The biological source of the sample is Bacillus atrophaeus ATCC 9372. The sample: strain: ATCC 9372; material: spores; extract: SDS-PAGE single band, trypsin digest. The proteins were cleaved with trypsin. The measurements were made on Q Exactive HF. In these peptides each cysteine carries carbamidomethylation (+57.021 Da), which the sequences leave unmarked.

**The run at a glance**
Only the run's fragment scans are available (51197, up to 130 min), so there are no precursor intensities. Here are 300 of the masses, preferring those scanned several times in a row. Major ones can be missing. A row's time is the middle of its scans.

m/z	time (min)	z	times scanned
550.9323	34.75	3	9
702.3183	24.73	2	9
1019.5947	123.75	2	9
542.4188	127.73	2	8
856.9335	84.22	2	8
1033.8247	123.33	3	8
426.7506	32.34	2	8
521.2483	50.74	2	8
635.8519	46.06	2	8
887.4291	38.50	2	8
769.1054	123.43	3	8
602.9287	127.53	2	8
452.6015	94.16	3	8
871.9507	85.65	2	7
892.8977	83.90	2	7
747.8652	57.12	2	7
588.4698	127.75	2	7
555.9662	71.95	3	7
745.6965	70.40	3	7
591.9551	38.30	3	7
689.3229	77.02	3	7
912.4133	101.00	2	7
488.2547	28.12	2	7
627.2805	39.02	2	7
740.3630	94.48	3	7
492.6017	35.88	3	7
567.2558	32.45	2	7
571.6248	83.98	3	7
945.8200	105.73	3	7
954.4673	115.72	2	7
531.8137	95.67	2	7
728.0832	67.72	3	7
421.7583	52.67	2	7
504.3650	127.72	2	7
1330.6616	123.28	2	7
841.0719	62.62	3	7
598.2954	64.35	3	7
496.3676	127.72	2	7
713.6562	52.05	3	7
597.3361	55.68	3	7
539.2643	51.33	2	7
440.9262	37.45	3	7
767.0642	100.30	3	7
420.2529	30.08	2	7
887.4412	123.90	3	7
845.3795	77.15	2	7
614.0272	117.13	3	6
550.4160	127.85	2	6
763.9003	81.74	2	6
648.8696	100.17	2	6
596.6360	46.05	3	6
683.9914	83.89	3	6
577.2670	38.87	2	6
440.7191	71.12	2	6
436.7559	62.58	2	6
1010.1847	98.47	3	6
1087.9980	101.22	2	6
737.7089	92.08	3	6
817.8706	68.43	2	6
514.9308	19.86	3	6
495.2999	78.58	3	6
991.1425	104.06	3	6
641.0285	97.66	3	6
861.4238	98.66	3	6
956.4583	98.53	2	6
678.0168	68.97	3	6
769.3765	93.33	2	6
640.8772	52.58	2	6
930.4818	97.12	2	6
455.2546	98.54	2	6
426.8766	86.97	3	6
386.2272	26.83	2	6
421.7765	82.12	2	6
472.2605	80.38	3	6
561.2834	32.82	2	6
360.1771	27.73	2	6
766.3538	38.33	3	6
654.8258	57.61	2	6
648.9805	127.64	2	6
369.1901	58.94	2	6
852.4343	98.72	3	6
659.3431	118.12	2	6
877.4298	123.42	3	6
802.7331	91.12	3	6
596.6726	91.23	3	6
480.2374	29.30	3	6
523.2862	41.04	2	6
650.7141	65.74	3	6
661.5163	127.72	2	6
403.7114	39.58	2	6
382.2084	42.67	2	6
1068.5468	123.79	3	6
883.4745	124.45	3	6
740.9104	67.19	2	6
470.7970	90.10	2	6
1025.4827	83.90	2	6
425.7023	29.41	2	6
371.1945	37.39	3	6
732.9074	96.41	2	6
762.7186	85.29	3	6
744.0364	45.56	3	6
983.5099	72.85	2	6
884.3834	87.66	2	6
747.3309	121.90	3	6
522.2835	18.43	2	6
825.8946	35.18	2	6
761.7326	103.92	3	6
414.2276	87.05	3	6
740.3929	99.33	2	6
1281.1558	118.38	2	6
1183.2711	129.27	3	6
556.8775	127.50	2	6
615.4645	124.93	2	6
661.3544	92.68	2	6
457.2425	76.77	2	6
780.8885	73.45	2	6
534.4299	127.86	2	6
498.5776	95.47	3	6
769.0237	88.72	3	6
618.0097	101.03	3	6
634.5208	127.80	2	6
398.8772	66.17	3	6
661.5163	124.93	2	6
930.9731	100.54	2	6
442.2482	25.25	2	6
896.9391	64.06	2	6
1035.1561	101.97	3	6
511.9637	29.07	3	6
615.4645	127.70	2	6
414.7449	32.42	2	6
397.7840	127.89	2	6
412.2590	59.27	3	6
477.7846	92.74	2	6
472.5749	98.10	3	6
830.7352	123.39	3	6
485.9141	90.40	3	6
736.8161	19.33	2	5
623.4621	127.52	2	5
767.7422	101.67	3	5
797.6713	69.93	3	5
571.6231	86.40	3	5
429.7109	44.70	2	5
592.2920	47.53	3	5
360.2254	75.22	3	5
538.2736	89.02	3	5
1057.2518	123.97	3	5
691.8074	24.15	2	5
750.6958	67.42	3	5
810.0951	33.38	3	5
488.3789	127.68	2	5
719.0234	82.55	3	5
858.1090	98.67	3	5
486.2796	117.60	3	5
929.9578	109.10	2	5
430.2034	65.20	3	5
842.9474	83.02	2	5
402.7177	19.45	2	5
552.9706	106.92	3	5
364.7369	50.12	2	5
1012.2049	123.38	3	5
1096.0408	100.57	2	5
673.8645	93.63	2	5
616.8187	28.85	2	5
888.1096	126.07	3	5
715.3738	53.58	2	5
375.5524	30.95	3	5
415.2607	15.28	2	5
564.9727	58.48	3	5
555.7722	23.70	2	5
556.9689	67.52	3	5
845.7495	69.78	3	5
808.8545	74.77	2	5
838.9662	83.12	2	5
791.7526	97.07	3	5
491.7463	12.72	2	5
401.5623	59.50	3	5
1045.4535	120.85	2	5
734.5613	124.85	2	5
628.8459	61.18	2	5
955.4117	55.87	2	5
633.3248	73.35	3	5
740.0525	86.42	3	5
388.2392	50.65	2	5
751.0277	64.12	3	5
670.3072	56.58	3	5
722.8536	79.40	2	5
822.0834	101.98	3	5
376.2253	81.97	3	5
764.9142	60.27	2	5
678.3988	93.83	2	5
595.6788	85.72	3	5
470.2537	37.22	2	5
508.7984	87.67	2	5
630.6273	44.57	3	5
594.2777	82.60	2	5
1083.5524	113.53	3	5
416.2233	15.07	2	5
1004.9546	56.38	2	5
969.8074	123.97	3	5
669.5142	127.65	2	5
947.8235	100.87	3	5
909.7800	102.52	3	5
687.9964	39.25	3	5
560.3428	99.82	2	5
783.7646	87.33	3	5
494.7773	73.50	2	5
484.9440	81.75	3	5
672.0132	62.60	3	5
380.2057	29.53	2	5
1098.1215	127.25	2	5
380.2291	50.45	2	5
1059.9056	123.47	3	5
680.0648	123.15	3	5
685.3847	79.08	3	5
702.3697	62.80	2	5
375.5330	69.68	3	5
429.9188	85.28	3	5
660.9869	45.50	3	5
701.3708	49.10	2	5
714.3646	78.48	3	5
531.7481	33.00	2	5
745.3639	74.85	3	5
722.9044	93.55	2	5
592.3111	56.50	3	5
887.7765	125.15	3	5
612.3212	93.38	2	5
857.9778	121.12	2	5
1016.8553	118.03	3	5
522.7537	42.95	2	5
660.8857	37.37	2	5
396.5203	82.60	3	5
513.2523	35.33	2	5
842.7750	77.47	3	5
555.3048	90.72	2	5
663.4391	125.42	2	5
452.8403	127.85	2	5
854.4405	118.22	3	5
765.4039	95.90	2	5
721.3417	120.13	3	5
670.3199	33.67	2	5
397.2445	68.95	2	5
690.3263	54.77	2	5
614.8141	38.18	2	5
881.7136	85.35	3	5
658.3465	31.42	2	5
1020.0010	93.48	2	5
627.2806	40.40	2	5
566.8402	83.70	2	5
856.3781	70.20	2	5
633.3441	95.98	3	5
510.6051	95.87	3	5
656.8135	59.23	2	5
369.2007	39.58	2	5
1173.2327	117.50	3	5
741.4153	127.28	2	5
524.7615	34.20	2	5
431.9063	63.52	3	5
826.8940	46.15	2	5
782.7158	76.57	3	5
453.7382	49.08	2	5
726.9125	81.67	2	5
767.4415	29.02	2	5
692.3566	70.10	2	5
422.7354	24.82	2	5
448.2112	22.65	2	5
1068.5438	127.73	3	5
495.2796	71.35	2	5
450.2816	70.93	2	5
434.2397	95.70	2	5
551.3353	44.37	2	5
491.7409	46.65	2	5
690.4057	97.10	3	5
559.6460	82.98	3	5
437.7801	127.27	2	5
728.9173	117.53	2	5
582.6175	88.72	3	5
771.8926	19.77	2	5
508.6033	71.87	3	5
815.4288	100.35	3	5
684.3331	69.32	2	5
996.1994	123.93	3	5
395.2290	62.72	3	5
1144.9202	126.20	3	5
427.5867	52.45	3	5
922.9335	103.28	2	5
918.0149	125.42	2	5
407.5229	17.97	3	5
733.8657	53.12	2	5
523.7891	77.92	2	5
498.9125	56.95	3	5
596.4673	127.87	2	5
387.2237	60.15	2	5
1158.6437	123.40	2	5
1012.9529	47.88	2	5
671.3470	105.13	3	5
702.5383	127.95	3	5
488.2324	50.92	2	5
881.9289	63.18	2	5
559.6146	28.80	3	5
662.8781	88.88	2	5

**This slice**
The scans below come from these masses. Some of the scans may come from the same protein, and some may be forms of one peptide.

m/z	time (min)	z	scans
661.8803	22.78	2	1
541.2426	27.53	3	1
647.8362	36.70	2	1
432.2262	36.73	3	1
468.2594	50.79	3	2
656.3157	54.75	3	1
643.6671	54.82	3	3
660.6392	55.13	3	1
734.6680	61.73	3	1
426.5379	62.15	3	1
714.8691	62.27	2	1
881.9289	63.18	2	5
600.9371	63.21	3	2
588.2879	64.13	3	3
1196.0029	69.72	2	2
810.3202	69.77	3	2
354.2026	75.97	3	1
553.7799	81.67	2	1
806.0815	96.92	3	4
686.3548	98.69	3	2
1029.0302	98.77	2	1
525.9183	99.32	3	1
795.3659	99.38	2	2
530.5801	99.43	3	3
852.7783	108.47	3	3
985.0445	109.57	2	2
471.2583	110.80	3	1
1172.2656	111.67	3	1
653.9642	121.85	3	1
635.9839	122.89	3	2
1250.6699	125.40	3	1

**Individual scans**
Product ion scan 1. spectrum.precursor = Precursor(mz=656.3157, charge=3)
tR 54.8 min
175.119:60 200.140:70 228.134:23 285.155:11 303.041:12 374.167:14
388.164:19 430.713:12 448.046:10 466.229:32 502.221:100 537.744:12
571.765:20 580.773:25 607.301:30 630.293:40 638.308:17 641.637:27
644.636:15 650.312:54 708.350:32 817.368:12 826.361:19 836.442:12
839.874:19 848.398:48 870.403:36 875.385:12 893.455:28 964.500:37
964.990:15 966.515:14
ID: NIGIMAHIDAGKTTTTER, carrying a calcium ion in place of two protons (+37.947 Da) at an undetermined site
Est. probability: 0.40
Not ruled out: none in contention
What each peak is:
  502.221 b9++
  200.140 a2
  175.119 y1
  650.312 precursor-H2O+++
  630.293 b12++
  964.500 y9
  870.403 y16++
  708.350 y6
  607.301 y5
  893.455 y8
  228.134 b2
  836.442 y7
  537.744 b10++
  285.155 b3

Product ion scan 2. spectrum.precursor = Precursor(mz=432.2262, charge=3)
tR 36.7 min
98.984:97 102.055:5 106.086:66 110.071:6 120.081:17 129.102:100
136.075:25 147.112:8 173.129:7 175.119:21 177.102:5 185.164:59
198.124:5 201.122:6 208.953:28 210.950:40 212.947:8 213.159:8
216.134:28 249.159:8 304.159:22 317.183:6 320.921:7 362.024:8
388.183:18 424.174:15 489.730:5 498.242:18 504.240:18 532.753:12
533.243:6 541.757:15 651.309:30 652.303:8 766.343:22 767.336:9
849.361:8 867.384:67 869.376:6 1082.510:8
ID: VISKTDFAEER
Est. probability: 0.99
Not ruled out: none in contention
What each peak is:
  867.384 y7
  185.164 a2
  651.309 y5
  304.159 y2
  175.119 y1
  504.240 y4
  498.242 y8++
  120.081 imm. F
  541.757 y9++
  532.753 y9-H2O++
  1082.510 y9
  213.159 b2
  317.183 internal-SKT
  533.243 y9-NH3++
  102.055 imm. E
  489.730 y8-NH3++

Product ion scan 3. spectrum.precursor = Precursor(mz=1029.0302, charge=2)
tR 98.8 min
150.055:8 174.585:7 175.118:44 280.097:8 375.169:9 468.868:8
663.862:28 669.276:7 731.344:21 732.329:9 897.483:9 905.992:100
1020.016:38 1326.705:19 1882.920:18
ID: MDKIGADFLYSVGTLRDR
Est. probability: 0.60
Not ruled out: none in contention
What each peak is:
  905.992 y16++
  175.118 y1
  1020.016 precursor-H2O++
  663.862 y11++
  731.344 b7
  1326.705 y11
  1882.920 b17
  897.483 y16-NH3++
  375.169 b3

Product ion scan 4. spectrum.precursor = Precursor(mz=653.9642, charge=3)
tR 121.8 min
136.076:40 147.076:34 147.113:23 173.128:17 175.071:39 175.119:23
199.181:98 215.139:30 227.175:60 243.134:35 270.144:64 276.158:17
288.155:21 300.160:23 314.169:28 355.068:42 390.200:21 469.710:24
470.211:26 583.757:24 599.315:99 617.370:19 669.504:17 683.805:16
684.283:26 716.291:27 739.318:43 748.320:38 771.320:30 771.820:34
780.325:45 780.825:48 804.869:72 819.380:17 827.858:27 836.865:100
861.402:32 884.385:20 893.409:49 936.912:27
ID: SSLIEAVAELDEELM[+15.9949]EK plus a calcium ion in place of two protons (+37.947 Da), site not determined
Est. probability: 0.40
Not ruled out: none in contention
What each peak is:
  836.865 y14++
  804.869 y14-CH4SO++
  270.144 b3-H2O
  893.409 y15++
  780.825 y13++ iso1
  780.325 y13++
  175.071 b2
  771.820 y13-H2O++ iso1
  147.076 a2
  771.320 y13-H2O++
  314.169 internal-AEL
  827.858 y14-H2O++
  147.113 y1
  288.155 b3
  276.158 y2

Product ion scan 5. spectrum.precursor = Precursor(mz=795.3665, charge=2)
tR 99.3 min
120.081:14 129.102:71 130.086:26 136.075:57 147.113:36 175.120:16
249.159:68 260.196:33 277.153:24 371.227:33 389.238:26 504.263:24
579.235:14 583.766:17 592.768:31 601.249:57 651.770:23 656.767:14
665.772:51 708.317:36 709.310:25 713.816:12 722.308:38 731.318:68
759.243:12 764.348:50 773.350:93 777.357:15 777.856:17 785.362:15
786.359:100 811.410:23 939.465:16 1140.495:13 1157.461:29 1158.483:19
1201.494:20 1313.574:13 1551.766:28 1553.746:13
ID: YLEGEEITIDELK + a calcium ion in place of two protons (+37.947 Da) (site open)
Est. probability: 0.90
Not ruled out: none in contention
What each peak is:
  786.359 precursor-H2O++
  129.102 y1-H2O
  249.159 a2
  136.075 imm. Y
  147.113 y1
  260.196 y2
  371.227 y3-H2O
  389.238 y3
  130.086 y1-NH3
  277.153 b2
  504.263 y4
  1201.494 b10
  1313.574 y11
  759.243 b6

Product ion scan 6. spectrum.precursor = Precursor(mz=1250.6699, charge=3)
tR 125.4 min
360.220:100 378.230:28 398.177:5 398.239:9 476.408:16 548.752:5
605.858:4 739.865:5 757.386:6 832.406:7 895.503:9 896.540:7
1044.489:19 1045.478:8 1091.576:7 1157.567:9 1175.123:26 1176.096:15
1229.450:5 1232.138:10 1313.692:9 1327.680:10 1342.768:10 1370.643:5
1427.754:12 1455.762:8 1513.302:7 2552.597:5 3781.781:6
ID: GVQLVLDAVLDYLPAPTDVEAIKGILPDSNEEVVR as its M+2 isotope
Est. probability: 0.55
Not ruled out: GVQ[+0.9840]LVLDAVLDYLPAPTDVEAIKGILPDSNEEVVR as its M+1 isotope, 0.05
What each peak is, taking the likeliest candidate:
  1175.123 y22++
  1044.489 y9
  1327.680 y12
  1157.567 y10
  398.239 b4
  895.503 b9
  1455.762 y13
  832.406 y7

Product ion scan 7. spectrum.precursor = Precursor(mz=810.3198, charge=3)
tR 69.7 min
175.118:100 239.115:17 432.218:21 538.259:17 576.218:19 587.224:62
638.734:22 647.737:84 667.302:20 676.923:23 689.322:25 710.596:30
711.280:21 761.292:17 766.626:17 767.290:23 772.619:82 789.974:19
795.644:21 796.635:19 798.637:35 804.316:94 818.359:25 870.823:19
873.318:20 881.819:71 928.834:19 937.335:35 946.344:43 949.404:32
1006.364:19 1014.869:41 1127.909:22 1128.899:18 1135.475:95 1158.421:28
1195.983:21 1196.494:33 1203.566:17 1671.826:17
ID: IGETHEGASQMDWMEQEQER, carrying a calcium ion in place of two protons (+37.947 Da) at an undetermined site
Est. probability: 0.90
Not ruled out: none in contention
What each peak is:
  175.118 y1
  1135.475 y8
  804.316 precursor-H2O+++
  647.737 b12++
  772.619 y19+++
  881.819 y14++
  946.344 y15++
  1014.869 y16++
  937.335 y15-H2O++
  949.404 y7
  710.596 y17+++
  1158.421 y19++
  689.322 y5
  818.359 y6
  1127.909 b19++
  638.734 b12-H2O++
  432.218 y3
  873.318 y14-NH3++
  667.302 b6
  1006.364 y16-NH3++
  870.823 b15++
  538.259 b5
  239.115 internal-TH

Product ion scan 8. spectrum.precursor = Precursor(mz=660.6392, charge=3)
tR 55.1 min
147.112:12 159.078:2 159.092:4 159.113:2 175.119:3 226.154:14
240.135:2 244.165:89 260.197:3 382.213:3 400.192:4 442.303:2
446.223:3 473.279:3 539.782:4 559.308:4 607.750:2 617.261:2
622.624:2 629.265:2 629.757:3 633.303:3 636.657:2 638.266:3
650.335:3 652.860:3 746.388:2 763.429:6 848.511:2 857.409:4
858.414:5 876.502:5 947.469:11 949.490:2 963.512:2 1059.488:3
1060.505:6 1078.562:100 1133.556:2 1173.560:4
ID: ASVQNMSEWPEESKETK
Est. probability: 0.90
Not ruled out: none in contention
What each peak is:
  147.112 y1
  947.469 y8
  159.092 imm. W
  240.135 b3-H2O
  159.078 b2
  1133.556 y9

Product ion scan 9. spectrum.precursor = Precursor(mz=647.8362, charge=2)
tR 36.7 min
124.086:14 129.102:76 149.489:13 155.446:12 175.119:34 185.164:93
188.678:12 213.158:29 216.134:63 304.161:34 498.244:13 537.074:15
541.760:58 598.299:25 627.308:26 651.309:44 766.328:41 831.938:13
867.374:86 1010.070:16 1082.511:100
The same neutral mass as scan 2, at another charge and at about the same time. Shared peaks include scan 2's b2, y1, y2, y5, y7, y8++, y9 and y9++.
ID: VISKTDFAEER
Est. probability: 0.99
Not ruled out: none in contention
What each peak is:
  1082.511 y9
  185.164 a2
  867.374 y7
  216.134 internal-SK
  541.760 y9++
  651.309 y5
  766.328 y6
  175.119 y1
  304.161 y2
  213.158 b2
  598.299 y10++
  498.244 y8++

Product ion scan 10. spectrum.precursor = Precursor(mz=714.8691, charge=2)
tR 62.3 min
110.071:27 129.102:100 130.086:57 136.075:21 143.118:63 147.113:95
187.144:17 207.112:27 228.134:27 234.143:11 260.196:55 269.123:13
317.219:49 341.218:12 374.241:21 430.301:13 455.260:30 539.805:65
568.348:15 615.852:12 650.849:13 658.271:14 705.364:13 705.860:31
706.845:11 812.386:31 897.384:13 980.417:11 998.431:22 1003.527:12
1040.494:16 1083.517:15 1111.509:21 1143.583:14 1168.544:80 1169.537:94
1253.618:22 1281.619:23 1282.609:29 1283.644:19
ID: ERPSLNDVEELK
Est. probability: 0.90
Not ruled out: none in contention
What each peak is:
  129.102 y1-H2O
  147.113 y1
  1169.537 b10
  130.086 y1-NH3
  260.196 y2
  705.860 precursor-H2O++
  812.386 b7
  1282.609 b11
  1040.494 b9
  1143.583 y10
  269.123 b2-NH3
Further peaks fit a co-eluting peptide: SFDGRGNYTLGIK/2 at m/z 714.37, with y3 317.219, y4 430.301, b8 897.384, b9 998.431, b10 1111.509, b12 1281.619

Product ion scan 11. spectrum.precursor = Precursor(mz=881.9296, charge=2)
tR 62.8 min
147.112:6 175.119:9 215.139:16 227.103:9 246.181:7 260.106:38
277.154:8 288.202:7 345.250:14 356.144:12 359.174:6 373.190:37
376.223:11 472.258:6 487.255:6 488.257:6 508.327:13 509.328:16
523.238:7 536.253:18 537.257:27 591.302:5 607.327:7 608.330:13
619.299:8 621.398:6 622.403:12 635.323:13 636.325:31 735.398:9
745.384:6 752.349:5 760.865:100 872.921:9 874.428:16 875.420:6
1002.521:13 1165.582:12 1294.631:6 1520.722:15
ID: EIPEEYKEQAEELR
Est. probability: 0.99
Not ruled out: none in contention
What each peak is:
  760.865 y12++
  874.428 y7
  215.139 a2
  1520.722 y12
  1002.521 y8
  1165.582 y9
  356.144 internal-PEE
  175.119 y1
  872.921 precursor-H2O++
  288.202 y2
  745.384 y6
  1294.631 y10
  752.349 y12-NH3++

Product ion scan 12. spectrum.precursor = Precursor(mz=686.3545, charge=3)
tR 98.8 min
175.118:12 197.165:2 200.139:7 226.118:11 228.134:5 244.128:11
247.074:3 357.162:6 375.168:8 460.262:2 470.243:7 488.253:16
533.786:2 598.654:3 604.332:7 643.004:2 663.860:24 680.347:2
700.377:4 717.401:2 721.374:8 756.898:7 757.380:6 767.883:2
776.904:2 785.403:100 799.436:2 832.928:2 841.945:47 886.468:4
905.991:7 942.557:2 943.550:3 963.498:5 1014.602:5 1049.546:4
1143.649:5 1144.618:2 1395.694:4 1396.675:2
ID: MDKIGADFLYSVGTLRDR
Est. probability: 0.99
Not ruled out: none in contention
What each peak is:
  785.403 y14++
  841.945 y15++
  663.860 y11++
  488.253 b4
  175.118 y1
  244.128 internal-DK
  721.374 y12++
  375.168 b3
  756.898 y13++
  604.332 y16+++
  905.991 y16++
  470.243 b4-H2O
  357.162 b3-H2O
  963.498 y17++
  886.468 y8-NH3
  700.377 y6-NH3
  247.074 b2
  799.436 y7-NH3
  680.347 precursor-H2O+++
  533.786 y9++
  717.401 y6

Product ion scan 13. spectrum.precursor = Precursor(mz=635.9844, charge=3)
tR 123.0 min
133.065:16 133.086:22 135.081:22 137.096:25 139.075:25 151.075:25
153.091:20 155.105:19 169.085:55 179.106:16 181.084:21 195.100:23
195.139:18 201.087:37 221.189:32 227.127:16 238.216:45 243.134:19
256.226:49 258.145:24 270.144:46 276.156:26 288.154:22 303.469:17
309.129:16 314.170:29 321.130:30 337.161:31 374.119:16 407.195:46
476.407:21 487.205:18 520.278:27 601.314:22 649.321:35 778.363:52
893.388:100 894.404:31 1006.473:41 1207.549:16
ID: SSLIEAVAELDEELMEK
Est. probability: 0.99
Not ruled out: none in contention
What each peak is:
  893.388 y7
  778.363 y6
  407.195 y3
  270.144 b3-H2O
  1006.473 y8
  649.321 y5
  314.170 internal-IEA
  520.278 y4
  276.156 y2
  258.145 y2-H2O
  601.314 b6
  288.154 b3
  487.205 internal-ELDE
  374.119 internal-DEE

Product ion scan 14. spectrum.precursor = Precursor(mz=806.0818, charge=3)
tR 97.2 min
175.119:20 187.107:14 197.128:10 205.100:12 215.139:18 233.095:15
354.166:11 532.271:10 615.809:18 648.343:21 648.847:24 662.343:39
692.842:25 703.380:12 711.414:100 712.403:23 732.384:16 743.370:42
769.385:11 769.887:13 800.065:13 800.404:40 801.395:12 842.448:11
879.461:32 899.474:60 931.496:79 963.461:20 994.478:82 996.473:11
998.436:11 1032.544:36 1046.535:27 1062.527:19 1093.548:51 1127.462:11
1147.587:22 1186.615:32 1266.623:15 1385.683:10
ID: GYRVNIIDTPGHVDFTVEVER
Est. probability: 0.99
Not ruled out: none in contention
What each peak is:
  994.478 y8
  931.496 b8
  1093.548 y9
  743.370 y13++
  800.404 precursor-NH3+++
  662.343 b12++
  1032.544 b9
  1186.615 b11
  879.461 y7
  692.842 y12++
  175.119 y1
  615.809 y10++
  732.384 y6
  800.065 precursor-H2O+++
  769.887 b14++ iso1
  703.380 b6
  769.385 b14++
  532.271 y4
Further peaks fit a co-eluting peptide: ACSFTFGMPPAATVR/2 at m/z 806.88, with y7 711.414, y8 842.448, y9 899.474, y10 1046.535, y11 1147.587

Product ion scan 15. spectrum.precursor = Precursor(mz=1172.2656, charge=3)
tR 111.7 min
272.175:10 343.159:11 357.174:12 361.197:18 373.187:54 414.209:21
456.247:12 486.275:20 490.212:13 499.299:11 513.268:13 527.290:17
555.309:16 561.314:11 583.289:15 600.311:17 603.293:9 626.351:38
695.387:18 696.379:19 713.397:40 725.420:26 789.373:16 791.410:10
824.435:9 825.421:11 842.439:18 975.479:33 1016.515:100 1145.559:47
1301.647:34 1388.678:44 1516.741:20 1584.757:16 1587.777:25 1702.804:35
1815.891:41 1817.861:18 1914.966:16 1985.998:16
ID: VLDGAVAVLDAQSGVEPQTETVWRQ[+0.9840]ATTYGVPR
Est. probability: 0.20
Not ruled out: VLDGAVAVLDAQSGVEPQ[+0.9840]TETVWRQATTYGVPR, 0.15; VLDGAVAVLDAQ[+0.9840]SGVEPQTETVWRQATTYGVPR, 0.10; VLDGAVAVLDAQSGVEPQTETVWRQATTYGVPR as its M+1 isotope, 0.10
What each peak is, taking the likeliest candidate:
  626.351 b7
  725.420 b8
  555.309 b6
  456.247 b5
  272.175 y2

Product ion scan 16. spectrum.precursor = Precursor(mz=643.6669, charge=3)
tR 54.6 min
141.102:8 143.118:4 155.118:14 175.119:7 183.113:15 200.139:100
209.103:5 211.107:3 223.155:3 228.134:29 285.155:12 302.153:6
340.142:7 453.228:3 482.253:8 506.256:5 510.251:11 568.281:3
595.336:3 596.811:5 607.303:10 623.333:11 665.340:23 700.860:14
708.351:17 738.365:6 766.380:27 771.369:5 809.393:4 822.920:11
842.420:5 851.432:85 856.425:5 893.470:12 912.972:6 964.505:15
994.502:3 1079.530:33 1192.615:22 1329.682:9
ID: NIGIMAHIDAGKTTTTER
Est. probability: 0.99
Not ruled out: none in contention
What each peak is:
  200.139 a2
  851.432 y16++
  1079.530 y10
  228.134 b2
  766.380 y14++
  665.340 y12++
  1192.615 y11
  708.351 y6
  964.505 y9
  700.860 y13++
  285.155 b3
  893.470 y8
  510.251 b10-NH3++
  822.920 y15++
  607.303 y5
  1329.682 y12
  175.119 y1
  340.142 internal-MAH
  302.153 internal-GIM
  209.103 internal-AH
  596.811 y11++
  842.420 y16-H2O++
  506.256 y4
  453.228 internal-IMAH
  211.107 b2-NH3

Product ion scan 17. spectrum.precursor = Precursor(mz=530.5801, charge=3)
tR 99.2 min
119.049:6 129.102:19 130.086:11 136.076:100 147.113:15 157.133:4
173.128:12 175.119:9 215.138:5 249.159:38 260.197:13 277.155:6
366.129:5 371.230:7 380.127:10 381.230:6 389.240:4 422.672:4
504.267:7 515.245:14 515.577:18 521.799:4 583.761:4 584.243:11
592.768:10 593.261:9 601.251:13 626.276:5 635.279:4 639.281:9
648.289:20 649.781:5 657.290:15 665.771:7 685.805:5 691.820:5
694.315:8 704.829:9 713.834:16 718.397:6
The same neutral mass as scan 5, in a different charge state and at about the same time. A modification may sit on another residue here, which would move the fragments between the two sites. Recurring here: that scan's b2, y1, y2, y3 and y4.
ID: YLEGEEITIDELK + a calcium ion in place of two protons (+37.947 Da) (site open)
Est. probability: 0.90
Not ruled out: none in contention
What each peak is:
  136.076 imm. Y
  249.159 a2
  648.289 y11-H2O++
  129.102 y1-H2O
  713.834 y12++
  147.113 y1
  657.290 y11++
  260.197 y2
  130.086 y1-NH3
  592.768 y10++
  704.829 y12-H2O++
  504.267 y4
  371.230 y3-H2O
  718.397 y6
  277.155 b2
  215.138 internal-IT
  583.761 y10-H2O++
  389.240 y3

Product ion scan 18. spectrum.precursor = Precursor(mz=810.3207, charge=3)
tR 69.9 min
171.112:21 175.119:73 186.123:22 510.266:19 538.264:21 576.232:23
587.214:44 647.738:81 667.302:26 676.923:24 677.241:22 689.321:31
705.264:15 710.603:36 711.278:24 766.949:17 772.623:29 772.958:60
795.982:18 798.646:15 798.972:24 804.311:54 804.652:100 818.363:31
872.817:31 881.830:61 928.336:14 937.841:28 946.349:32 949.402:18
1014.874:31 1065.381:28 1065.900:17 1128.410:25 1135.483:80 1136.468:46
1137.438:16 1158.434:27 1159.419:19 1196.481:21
Same precursor as scan 7 and at about the same time. Recurring here: scan 7's y7, y8, y14++, y15++, y16++, y17+++, y19++ and y19+++.
ID: IGETHEGASQMDWMEQEQER, carrying a calcium ion in place of two protons (+37.947 Da) at an undetermined site
Est. probability: 0.90
Not ruled out: none in contention
What each peak is:
  804.652 precursor-NH3+++
  647.738 b12++
  1135.483 y8
  175.119 y1
  881.830 y14++
  772.958 y19+++ iso1
  804.311 precursor-H2O+++
  710.603 y17+++
  946.349 y15++
  872.817 y14-H2O++
  1014.874 y16++
  818.363 y6
  689.321 y5
  772.623 y19+++
  937.841 y15-NH3++
  1158.434 y19++
  667.302 b6
  538.264 b5
  171.112 b2
  510.266 a5
  949.402 y7

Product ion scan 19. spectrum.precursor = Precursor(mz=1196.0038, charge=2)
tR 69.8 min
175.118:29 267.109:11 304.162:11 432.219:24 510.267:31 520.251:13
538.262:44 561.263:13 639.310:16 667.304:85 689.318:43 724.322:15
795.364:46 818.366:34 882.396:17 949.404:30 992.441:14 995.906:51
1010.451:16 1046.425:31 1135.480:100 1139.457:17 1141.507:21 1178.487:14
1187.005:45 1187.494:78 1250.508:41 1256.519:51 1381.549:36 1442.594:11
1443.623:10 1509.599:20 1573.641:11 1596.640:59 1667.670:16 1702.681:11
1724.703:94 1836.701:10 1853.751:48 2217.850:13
Compared with scan 7, this peptide measures about 37.94 Da lighter. The peaks in common include scan 7's b5, b6, y1, y3, y5, y6, y7 and y8. Moved by the same mass, divided by the ion's charge: that scan's y16++ to 995.906, y19++ to 1139.457.
ID: IGETHEGASQMDWMEQEQER
Est. probability: 0.99
Not ruled out: none in contention
What each peak is:
  1135.480 y8
  1724.703 y14
  667.304 b6
  1187.494 precursor-NH3++
  1596.640 y12
  995.906 y16++
  1256.519 b12
  1853.751 y15
  795.364 b8
  1187.005 precursor-H2O++
  538.262 b5
  689.318 y5
  1250.508 y9
  1381.549 y10
  818.366 y6
  510.267 a5
  1046.425 y17++
  949.404 y7
  175.118 y1
  432.219 y3
  1141.507 b11
  1509.599 y11
  1139.457 y19++
  882.396 b9
  1667.670 y13
  1010.451 b10
  639.310 a6
  724.322 b7
  992.441 b10-H2O
  520.251 b5-H2O
  561.263 y4
  1702.681 b15
  1442.594 b13
  1573.641 b14
  304.162 y2
  267.109 internal-HE
  1836.701 y15-NH3

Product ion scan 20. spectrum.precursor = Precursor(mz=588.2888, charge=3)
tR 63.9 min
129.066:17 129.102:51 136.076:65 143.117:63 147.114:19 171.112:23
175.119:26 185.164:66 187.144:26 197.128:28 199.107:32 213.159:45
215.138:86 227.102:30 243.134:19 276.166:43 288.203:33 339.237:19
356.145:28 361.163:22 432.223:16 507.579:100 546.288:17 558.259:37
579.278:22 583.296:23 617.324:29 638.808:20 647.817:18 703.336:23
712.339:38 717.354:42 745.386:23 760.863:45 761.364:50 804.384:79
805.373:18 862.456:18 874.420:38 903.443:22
The same neutral mass as scan 11, at another charge. Recurring here: scan 11's y1, y2, y6, y7 and y12++.
ID: EIPEEYKEQAEELR
Est. probability: 0.99
Not ruled out: none in contention
What each peak is:
  507.579 y12+++
  215.138 a2
  136.076 imm. Y
  761.364 y12++ iso1
  760.863 y12++
  712.339 y11++
  874.420 y7
  288.203 y2
  617.324 y5
  356.145 internal-PEE
  175.119 y1
  745.386 y6
  703.336 y11-H2O++
  583.296 y9++
  638.808 y10-H2O++
  243.134 b2
  647.817 y10++
  546.288 y4

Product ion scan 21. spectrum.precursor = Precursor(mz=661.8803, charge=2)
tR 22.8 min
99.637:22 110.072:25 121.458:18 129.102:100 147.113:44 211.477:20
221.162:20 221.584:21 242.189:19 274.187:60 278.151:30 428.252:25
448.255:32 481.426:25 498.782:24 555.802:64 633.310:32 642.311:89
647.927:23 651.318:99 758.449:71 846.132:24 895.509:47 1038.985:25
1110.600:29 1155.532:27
ID: IVNTHGIKGEVR
Est. probability: 0.90
Not ruled out: none in contention
What each peak is:
  758.449 y7
  555.802 y10++
  274.187 y2
  895.509 y8
  448.255 y8++
  1110.600 y10
  110.072 imm. H
  428.252 b4
  498.782 y9++

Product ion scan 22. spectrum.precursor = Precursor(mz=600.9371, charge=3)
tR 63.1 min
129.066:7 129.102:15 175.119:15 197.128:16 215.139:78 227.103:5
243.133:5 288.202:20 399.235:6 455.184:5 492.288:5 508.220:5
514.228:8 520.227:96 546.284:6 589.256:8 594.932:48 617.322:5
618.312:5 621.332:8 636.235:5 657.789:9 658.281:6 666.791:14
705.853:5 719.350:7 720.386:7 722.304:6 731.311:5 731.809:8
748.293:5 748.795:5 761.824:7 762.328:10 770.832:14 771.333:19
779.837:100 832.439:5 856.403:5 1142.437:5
Relative to scan 11, this peptide measures about 37.94 Da heavier. Shared peaks include that scan's y1 and y2. Moved by the same mass, divided by the ion's charge: scan 11's y12++ to 779.837.
ID: EIPEEYKEQAEELR + a calcium ion in place of two protons (+37.947 Da) (site open)
Est. probability: 0.90
Not ruled out: none in contention
What each peak is:
  779.837 y12++
  520.227 y12+++
  215.139 a2
  594.932 precursor-H2O+++
  288.202 y2
  771.333 y12-H2O++ iso1
  175.119 y1
  666.791 y10++
  770.832 y12-H2O++
  657.789 y10-H2O++
  731.809 y11++ iso1
  722.304 y11-H2O++
  546.284 y4
  658.281 y10-NH3++
  399.235 y3-H2O
  455.184 b7-H2O++
  617.322 y5
  731.311 y11++
  243.133 b2
  748.795 b12-NH3++
  227.103 internal-PE
  748.293 b12-H2O++

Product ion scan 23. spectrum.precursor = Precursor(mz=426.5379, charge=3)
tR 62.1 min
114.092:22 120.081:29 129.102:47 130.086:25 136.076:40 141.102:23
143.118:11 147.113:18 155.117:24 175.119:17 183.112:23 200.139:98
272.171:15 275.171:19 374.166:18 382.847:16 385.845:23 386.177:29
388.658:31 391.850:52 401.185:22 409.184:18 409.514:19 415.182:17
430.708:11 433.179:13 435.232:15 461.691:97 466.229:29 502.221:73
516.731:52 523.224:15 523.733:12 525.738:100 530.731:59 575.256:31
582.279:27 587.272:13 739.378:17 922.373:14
ID: NIGIMAHIDAGK with a calcium ion in place of two protons (+37.947 Da); the site is not settled
Est. probability: 0.40
Not ruled out: none in contention
What each peak is:
  525.738 y10++
  200.139 a2
  502.221 b9++
  516.731 y10-H2O++
  129.102 y1-H2O
  582.279 y11++
  130.086 y1-NH3
  275.171 y3
  147.113 y1

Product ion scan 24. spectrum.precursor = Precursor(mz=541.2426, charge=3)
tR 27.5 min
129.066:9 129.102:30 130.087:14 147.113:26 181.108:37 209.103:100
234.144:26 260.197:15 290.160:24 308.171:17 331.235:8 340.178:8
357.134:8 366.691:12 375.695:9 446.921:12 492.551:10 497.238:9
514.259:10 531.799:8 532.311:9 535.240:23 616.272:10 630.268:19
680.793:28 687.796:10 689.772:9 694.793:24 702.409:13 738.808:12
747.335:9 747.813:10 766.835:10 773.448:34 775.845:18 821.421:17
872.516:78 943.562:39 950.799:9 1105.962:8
ID: ASVQNMSEWPEESK
Est. probability: 0.60
Not ruled out: none in contention
What each peak is:
  129.102 y1-H2O
  147.113 y1
  234.144 y2
  535.240 precursor-H2O+++
  775.845 y13++
  130.087 y1-NH3
  766.835 y13-H2O++
Further peaks fit a co-eluting peptide: HAVAVNSAALK/2 at m/z 540.81, with b2 209.103, y2 260.197, b3 308.171, y3 331.235, y7 702.409, y8 773.448, b9 821.421, y9 872.516, y10 943.562

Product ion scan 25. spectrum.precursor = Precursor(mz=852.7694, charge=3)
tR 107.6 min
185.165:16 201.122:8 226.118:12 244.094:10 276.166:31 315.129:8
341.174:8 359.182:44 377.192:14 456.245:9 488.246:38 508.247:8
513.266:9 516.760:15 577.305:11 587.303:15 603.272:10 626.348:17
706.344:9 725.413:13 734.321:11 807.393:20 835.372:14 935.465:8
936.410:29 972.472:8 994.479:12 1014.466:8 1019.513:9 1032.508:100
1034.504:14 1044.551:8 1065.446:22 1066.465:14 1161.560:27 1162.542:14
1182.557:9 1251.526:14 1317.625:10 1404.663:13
ID: VLDGAVAVLDAQSGVEPQTETVW[+15.9949]R
Est. probability: 0.75
Not ruled out: none in contention
What each peak is:
  1032.508 y8
  359.182 y2-H2O
  1161.560 y9
  807.393 y6
  626.348 b7
  185.165 a2
  516.760 y8++
  377.192 y2
  725.413 b8
  1404.663 y12
  226.118 internal-PQ
  577.305 y4
  244.094 internal-DGA
  1317.625 y11
  456.245 b5
  706.344 y5
  315.129 internal-DAQ
  508.247 y8-NH3++
  935.465 y7
  201.122 internal-TV

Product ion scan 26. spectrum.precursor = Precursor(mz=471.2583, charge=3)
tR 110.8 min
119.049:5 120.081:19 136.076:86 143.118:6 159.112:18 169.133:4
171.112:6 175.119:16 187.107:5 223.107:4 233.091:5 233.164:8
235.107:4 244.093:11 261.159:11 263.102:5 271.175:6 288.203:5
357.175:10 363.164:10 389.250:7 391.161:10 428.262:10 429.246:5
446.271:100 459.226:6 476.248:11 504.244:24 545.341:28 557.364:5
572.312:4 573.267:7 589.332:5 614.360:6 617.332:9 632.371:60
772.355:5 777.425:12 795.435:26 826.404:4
ID: IGADFLYSVGTLR
Est. probability: 0.99
Not ruled out: none in contention
What each peak is:
  446.271 y4
  136.076 imm. Y
  632.371 y6
  545.341 y5
  795.435 y7
  504.244 b5
  120.081 imm. F
  159.112 internal-SV-CO
  175.119 y1
  777.425 y7-H2O
  261.159 internal-FL
  244.093 internal-GAD
  476.248 a5
  357.175 b4
  391.161 internal-GADF
  428.262 y4-H2O
  617.332 b6
  233.164 internal-FL-CO
  389.250 y3
  143.118 a2
  171.112 b2
  614.360 y6-H2O
  271.175 y2-NH3
  187.107 internal-SV
  263.102 internal-DF
  288.203 y2
  429.246 y4-NH3
  589.332 a6
  235.107 internal-DF-CO

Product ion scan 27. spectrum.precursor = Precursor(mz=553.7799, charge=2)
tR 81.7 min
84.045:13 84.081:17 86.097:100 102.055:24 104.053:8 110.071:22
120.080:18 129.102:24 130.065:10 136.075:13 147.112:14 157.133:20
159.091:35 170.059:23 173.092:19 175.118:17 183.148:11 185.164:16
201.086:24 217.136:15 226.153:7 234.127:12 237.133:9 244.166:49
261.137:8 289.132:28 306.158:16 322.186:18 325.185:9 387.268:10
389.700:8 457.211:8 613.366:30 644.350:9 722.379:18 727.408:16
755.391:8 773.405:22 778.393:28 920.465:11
ID: WFEESALPK
Est. probability: 0.99
Not ruled out: none in contention
What each peak is:
  86.097 imm. L/I
  244.166 y2
  159.091 imm. W
  129.102 y1-H2O
  102.055 imm. E
  773.405 y7
  120.080 imm. F
  84.081 imm. K-NH3
  306.158 a2
  147.112 y1
  84.045 imm. E-H2O
  920.465 y8
  644.350 y6
  755.391 y7-H2O
  226.153 y2-H2O
Further peaks fit a co-eluting peptide: HVLSVGEPLNPEVIR/3 at m/z 553.65, with y1 175.118, b2 237.133, y3 387.268, y5 613.366, b7 722.379, y6 727.408

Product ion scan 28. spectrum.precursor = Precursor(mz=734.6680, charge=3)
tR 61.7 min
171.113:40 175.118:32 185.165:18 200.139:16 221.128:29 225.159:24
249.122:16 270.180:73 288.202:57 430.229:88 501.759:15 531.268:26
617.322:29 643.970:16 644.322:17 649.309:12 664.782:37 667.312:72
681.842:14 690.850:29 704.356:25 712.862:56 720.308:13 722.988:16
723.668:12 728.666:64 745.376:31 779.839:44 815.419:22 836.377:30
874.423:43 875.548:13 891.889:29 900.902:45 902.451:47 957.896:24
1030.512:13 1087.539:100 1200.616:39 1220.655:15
Compared with scan 22, this peptide measures about 401.19 Da heavier. The peaks in common include scan 22's y1, y2, y5 and y12++. Shifted by that mass: scan 22's b2 to 644.322 (b6 here).
ID: SDAKEIPEEYKEQAEELR and a calcium ion in place of two protons (+37.947 Da), position not fixed by the fragments
Est. probability: 0.90
Not ruled out: none in contention
What each peak is:
  667.312 y16+++
  728.666 precursor-H2O+++
  288.202 y2
  900.902 y14++
  779.839 y12++
  874.423 y7
  664.782 b11++
  175.118 y1
  745.376 y6
  836.377 y13++
  617.322 y5
  891.889 y14-H2O++
  957.896 b16++
  644.322 b6
  501.759 y8++
  720.308 b12-H2O++

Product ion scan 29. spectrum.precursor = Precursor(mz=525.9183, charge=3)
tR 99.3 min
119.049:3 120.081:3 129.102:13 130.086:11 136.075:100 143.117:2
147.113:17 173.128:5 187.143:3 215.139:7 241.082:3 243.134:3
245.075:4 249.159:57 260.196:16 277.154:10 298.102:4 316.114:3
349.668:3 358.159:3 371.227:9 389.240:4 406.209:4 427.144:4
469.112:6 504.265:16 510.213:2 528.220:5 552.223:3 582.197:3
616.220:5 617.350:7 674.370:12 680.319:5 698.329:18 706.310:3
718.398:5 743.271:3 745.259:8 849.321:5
Relative to scan 5, this peptide measures about 13.99 Da lighter. Recurring here: that scan's b2, y1, y2, y3 and y4. Moved by the same mass: that scan's b6 to 745.259.
ID: YLEGEEITIDELK and an aluminium ion in place of three protons (+23.958 Da), position not fixed by the fragments
Est. probability: 0.90
Not ruled out: none in contention
What each peak is:
  136.075 imm. Y
  249.159 a2
  698.329 y12-NH3++
  147.113 y1
  260.196 y2
  504.265 y4
  129.102 y1-H2O
  130.086 y1-NH3
  277.154 b2
  371.227 y3-H2O
  745.259 b6
  617.350 y5
  215.139 internal-IT
  469.112 internal-E[+23.9581]GEE
  718.398 y6
  616.220 b5
  389.240 y3
  245.075 internal-DE
  298.102 internal-GEE-H2O
  243.134 internal-EI
  187.143 internal-IT-CO
  358.159 internal-IDE
  316.114 internal-GEE

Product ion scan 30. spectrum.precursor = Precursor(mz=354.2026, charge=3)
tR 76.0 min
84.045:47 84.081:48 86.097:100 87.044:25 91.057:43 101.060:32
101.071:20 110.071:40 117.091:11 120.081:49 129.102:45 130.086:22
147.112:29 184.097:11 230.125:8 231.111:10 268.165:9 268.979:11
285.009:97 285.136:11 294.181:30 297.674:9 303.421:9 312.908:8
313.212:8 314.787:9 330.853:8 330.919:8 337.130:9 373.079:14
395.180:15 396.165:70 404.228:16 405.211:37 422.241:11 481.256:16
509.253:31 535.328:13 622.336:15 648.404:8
ID: QFHLLQFK
Est. probability: 0.99
Not ruled out: none in contention
What each peak is:
  86.097 imm. L/I
  396.165 b3-NH3
  120.081 imm. F
  84.081 imm. K-NH3
  84.045 imm. Q-NH3
  129.102 y1-H2O
  110.071 imm. H
  405.211 y3-NH3
  509.253 b4-NH3
  294.181 y2
  147.112 y1
  130.086 y1-NH3
  101.071 a1
  404.228 y3-H2O
  622.336 b5-NH3
  395.180 b3-H2O
  535.328 y4
  285.136 internal-FH
  422.241 y3
  268.165 y4++
  648.404 y5

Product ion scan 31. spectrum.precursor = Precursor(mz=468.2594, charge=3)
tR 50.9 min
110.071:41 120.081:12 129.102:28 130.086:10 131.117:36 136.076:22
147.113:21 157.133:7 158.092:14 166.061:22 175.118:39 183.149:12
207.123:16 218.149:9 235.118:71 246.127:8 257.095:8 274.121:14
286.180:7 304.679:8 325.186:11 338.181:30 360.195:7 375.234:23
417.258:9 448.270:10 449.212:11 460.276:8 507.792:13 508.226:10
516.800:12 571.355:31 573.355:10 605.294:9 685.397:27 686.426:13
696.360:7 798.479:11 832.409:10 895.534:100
ID: ICPHPINPVTVR
Est. probability: 0.99
Not ruled out: none in contention
What each peak is:
  895.534 y8
  235.118 internal-PH
  110.071 imm. H
  175.118 y1
  571.355 y5
  685.397 y6
  375.234 y3
  207.123 internal-PH-CO
  158.092 y1-NH3
  274.121 b2
  507.792 y9-H2O++
  516.800 y9++
  325.186 internal-PIN
  798.479 y7
  832.409 b7
  448.270 y8++
  508.226 b4
  246.127 a2
  286.180 y5++

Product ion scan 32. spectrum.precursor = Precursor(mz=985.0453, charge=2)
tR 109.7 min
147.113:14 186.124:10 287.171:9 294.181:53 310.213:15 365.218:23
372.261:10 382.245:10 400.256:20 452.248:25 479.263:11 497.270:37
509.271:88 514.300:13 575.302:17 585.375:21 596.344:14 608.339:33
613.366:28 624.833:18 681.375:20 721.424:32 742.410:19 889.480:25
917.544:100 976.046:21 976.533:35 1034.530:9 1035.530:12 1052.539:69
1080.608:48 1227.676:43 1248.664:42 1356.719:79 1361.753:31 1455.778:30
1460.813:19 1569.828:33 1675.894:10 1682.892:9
ID: KGTLNVEFYPVLVGSAFK
Est. probability: 0.99
Not ruled out: none in contention
What each peak is:
  917.544 y9
  509.271 y5
  1356.719 y12
  1052.539 b9
  294.181 y2
  1080.608 y10
  1227.676 y11
  1248.664 b11
  497.270 b5-NH3
  976.533 precursor-NH3++
  1569.828 y14
  608.339 y6
  721.424 y7
  1361.753 b12
  1455.778 y13
  613.366 b6
  452.248 y4
  889.480 b8
  365.218 y3
  585.375 a6
  400.256 b4
  681.375 b12++
  1460.813 b13
  742.410 b7
  624.833 b11++
  575.302 b10++
  310.213 internal-PVL
  596.344 b6-NH3
  147.113 y1
  514.300 b5
  1035.530 b9-H2O iso1
  382.245 b4-H2O
  1675.894 b16
  186.124 b2
  372.261 a4
  1034.530 b9-H2O
  287.171 b3

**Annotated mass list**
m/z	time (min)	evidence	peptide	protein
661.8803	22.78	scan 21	IVNTHGIKGEVR	rimM
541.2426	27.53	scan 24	ASVQNMSEWPEESK (uncertain)	Nuclease/nucleotidase/phosphoesterase (A0ABM5M0M4), if the peptide is right
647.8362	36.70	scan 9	VISKTDFAEER	rimM
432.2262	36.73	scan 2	VISKTDFAEER	rimM
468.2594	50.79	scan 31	ICPHPINPVTVR	Nuclease/nucleotidase/phosphoesterase (A0ABM5M0M4)
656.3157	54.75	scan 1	NIGIMAHIDAGKTTTTER plus a calcium ion in place of two protons (+37.947 Da), site not determined (only a guess)	fusA, if the peptide is right
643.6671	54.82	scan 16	NIGIMAHIDAGKTTTTER	fusA
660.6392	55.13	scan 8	ASVQNMSEWPEESKETK	Nuclease/nucleotidase/phosphoesterase (A0ABM5M0M4)
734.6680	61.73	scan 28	SDAKEIPEEYKEQAEELR + a calcium ion in place of two protons (+37.947 Da) (site open)	fusA
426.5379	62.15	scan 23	NIGIMAHIDAGK plus a calcium ion in place of two protons (+37.947 Da), site not determined (only a guess)	fusA, if the peptide is right
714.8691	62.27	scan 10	ERPSLNDVEELK	rimM
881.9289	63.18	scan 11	EIPEEYKEQAEELR	fusA
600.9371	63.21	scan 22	EIPEEYKEQAEELR + a calcium ion in place of two protons (+37.947 Da) (site open)	fusA
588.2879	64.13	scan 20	EIPEEYKEQAEELR	fusA
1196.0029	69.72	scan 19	IGETHEGASQMDWMEQEQER	fusA
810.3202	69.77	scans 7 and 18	IGETHEGASQMDWMEQEQER with a calcium ion in place of two protons (+37.947 Da) (unlocalised)	fusA
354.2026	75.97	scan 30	QFHLLQFK	rimM
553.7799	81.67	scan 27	WFEESALPK	Nuclease/nucleotidase/phosphoesterase (A0ABM5M0M4)
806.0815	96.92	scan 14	GYRVNIIDTPGHVDFTVEVER	fusA
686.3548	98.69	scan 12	MDKIGADFLYSVGTLRDR	fusA
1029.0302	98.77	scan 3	MDKIGADFLYSVGTLRDR (uncertain)	fusA, if the peptide is right
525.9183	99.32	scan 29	YLEGEEITIDELK plus an aluminium ion in place of three protons (+23.958 Da), site not determined	fusA
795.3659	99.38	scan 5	YLEGEEITIDELK + a calcium ion in place of two protons (+37.947 Da) (site open)	fusA
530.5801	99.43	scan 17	YLEGEEITIDELK and a calcium ion in place of two protons (+37.947 Da), position not fixed by the fragments	fusA
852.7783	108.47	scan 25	VLDGAVAVLDAQSGVEPQTETVW[+15.9949]R (uncertain)	fusA, if the peptide is right
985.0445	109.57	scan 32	KGTLNVEFYPVLVGSAFK	fusA
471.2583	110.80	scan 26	IGADFLYSVGTLR	fusA
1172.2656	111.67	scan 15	VLDGAVAVLDAQSGVEPQTETVWRQ[+0.9840]ATTYGVPR (only a guess)	fusA, if the peptide is right
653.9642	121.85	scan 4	SSLIEAVAELDEELM[+15.9949]EK plus a calcium ion in place of two protons (+37.947 Da), site not determined (only a guess)	fusA, if the peptide is right
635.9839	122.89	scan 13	SSLIEAVAELDEELMEK	fusA
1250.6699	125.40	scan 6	GVQLVLDAVLDYLPAPTDVEAIKGILPDSNEEVVR as its M+2 isotope (uncertain)	fusA, if the peptide is right

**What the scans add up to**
- Scans 2, 9, 10, 21 and 30: 4 peptides of Ribosome maturation factor RimM (rimM, A0ABM5LW75). These scans cover residues 11-33 and 63-82 of its 174 residues.
- Scans 5, 7, 11, 12, 13, 14, 16, 17, 18, 19, 20, 22, 26, 28, 29 and 32: 10 peptides of Elongation factor G (fusA, A0ABN3ZF15). These scans cover residues 12-29, 40-59, 74-94, 137-154, 194-241 and 246-263 of its 692 residues. Scans 1, 3, 4, 6, 15, 23 and 25 may belong here too.
- Scans 8, 27 and 31: 3 peptides of Nuclease/nucleotidase/phosphoesterase (BATR1942_14010, A0ABM5M0M4). These scans cover residues 247-263, 292-300 and 339-350 of its 462 residues. Scan 24 may belong here too.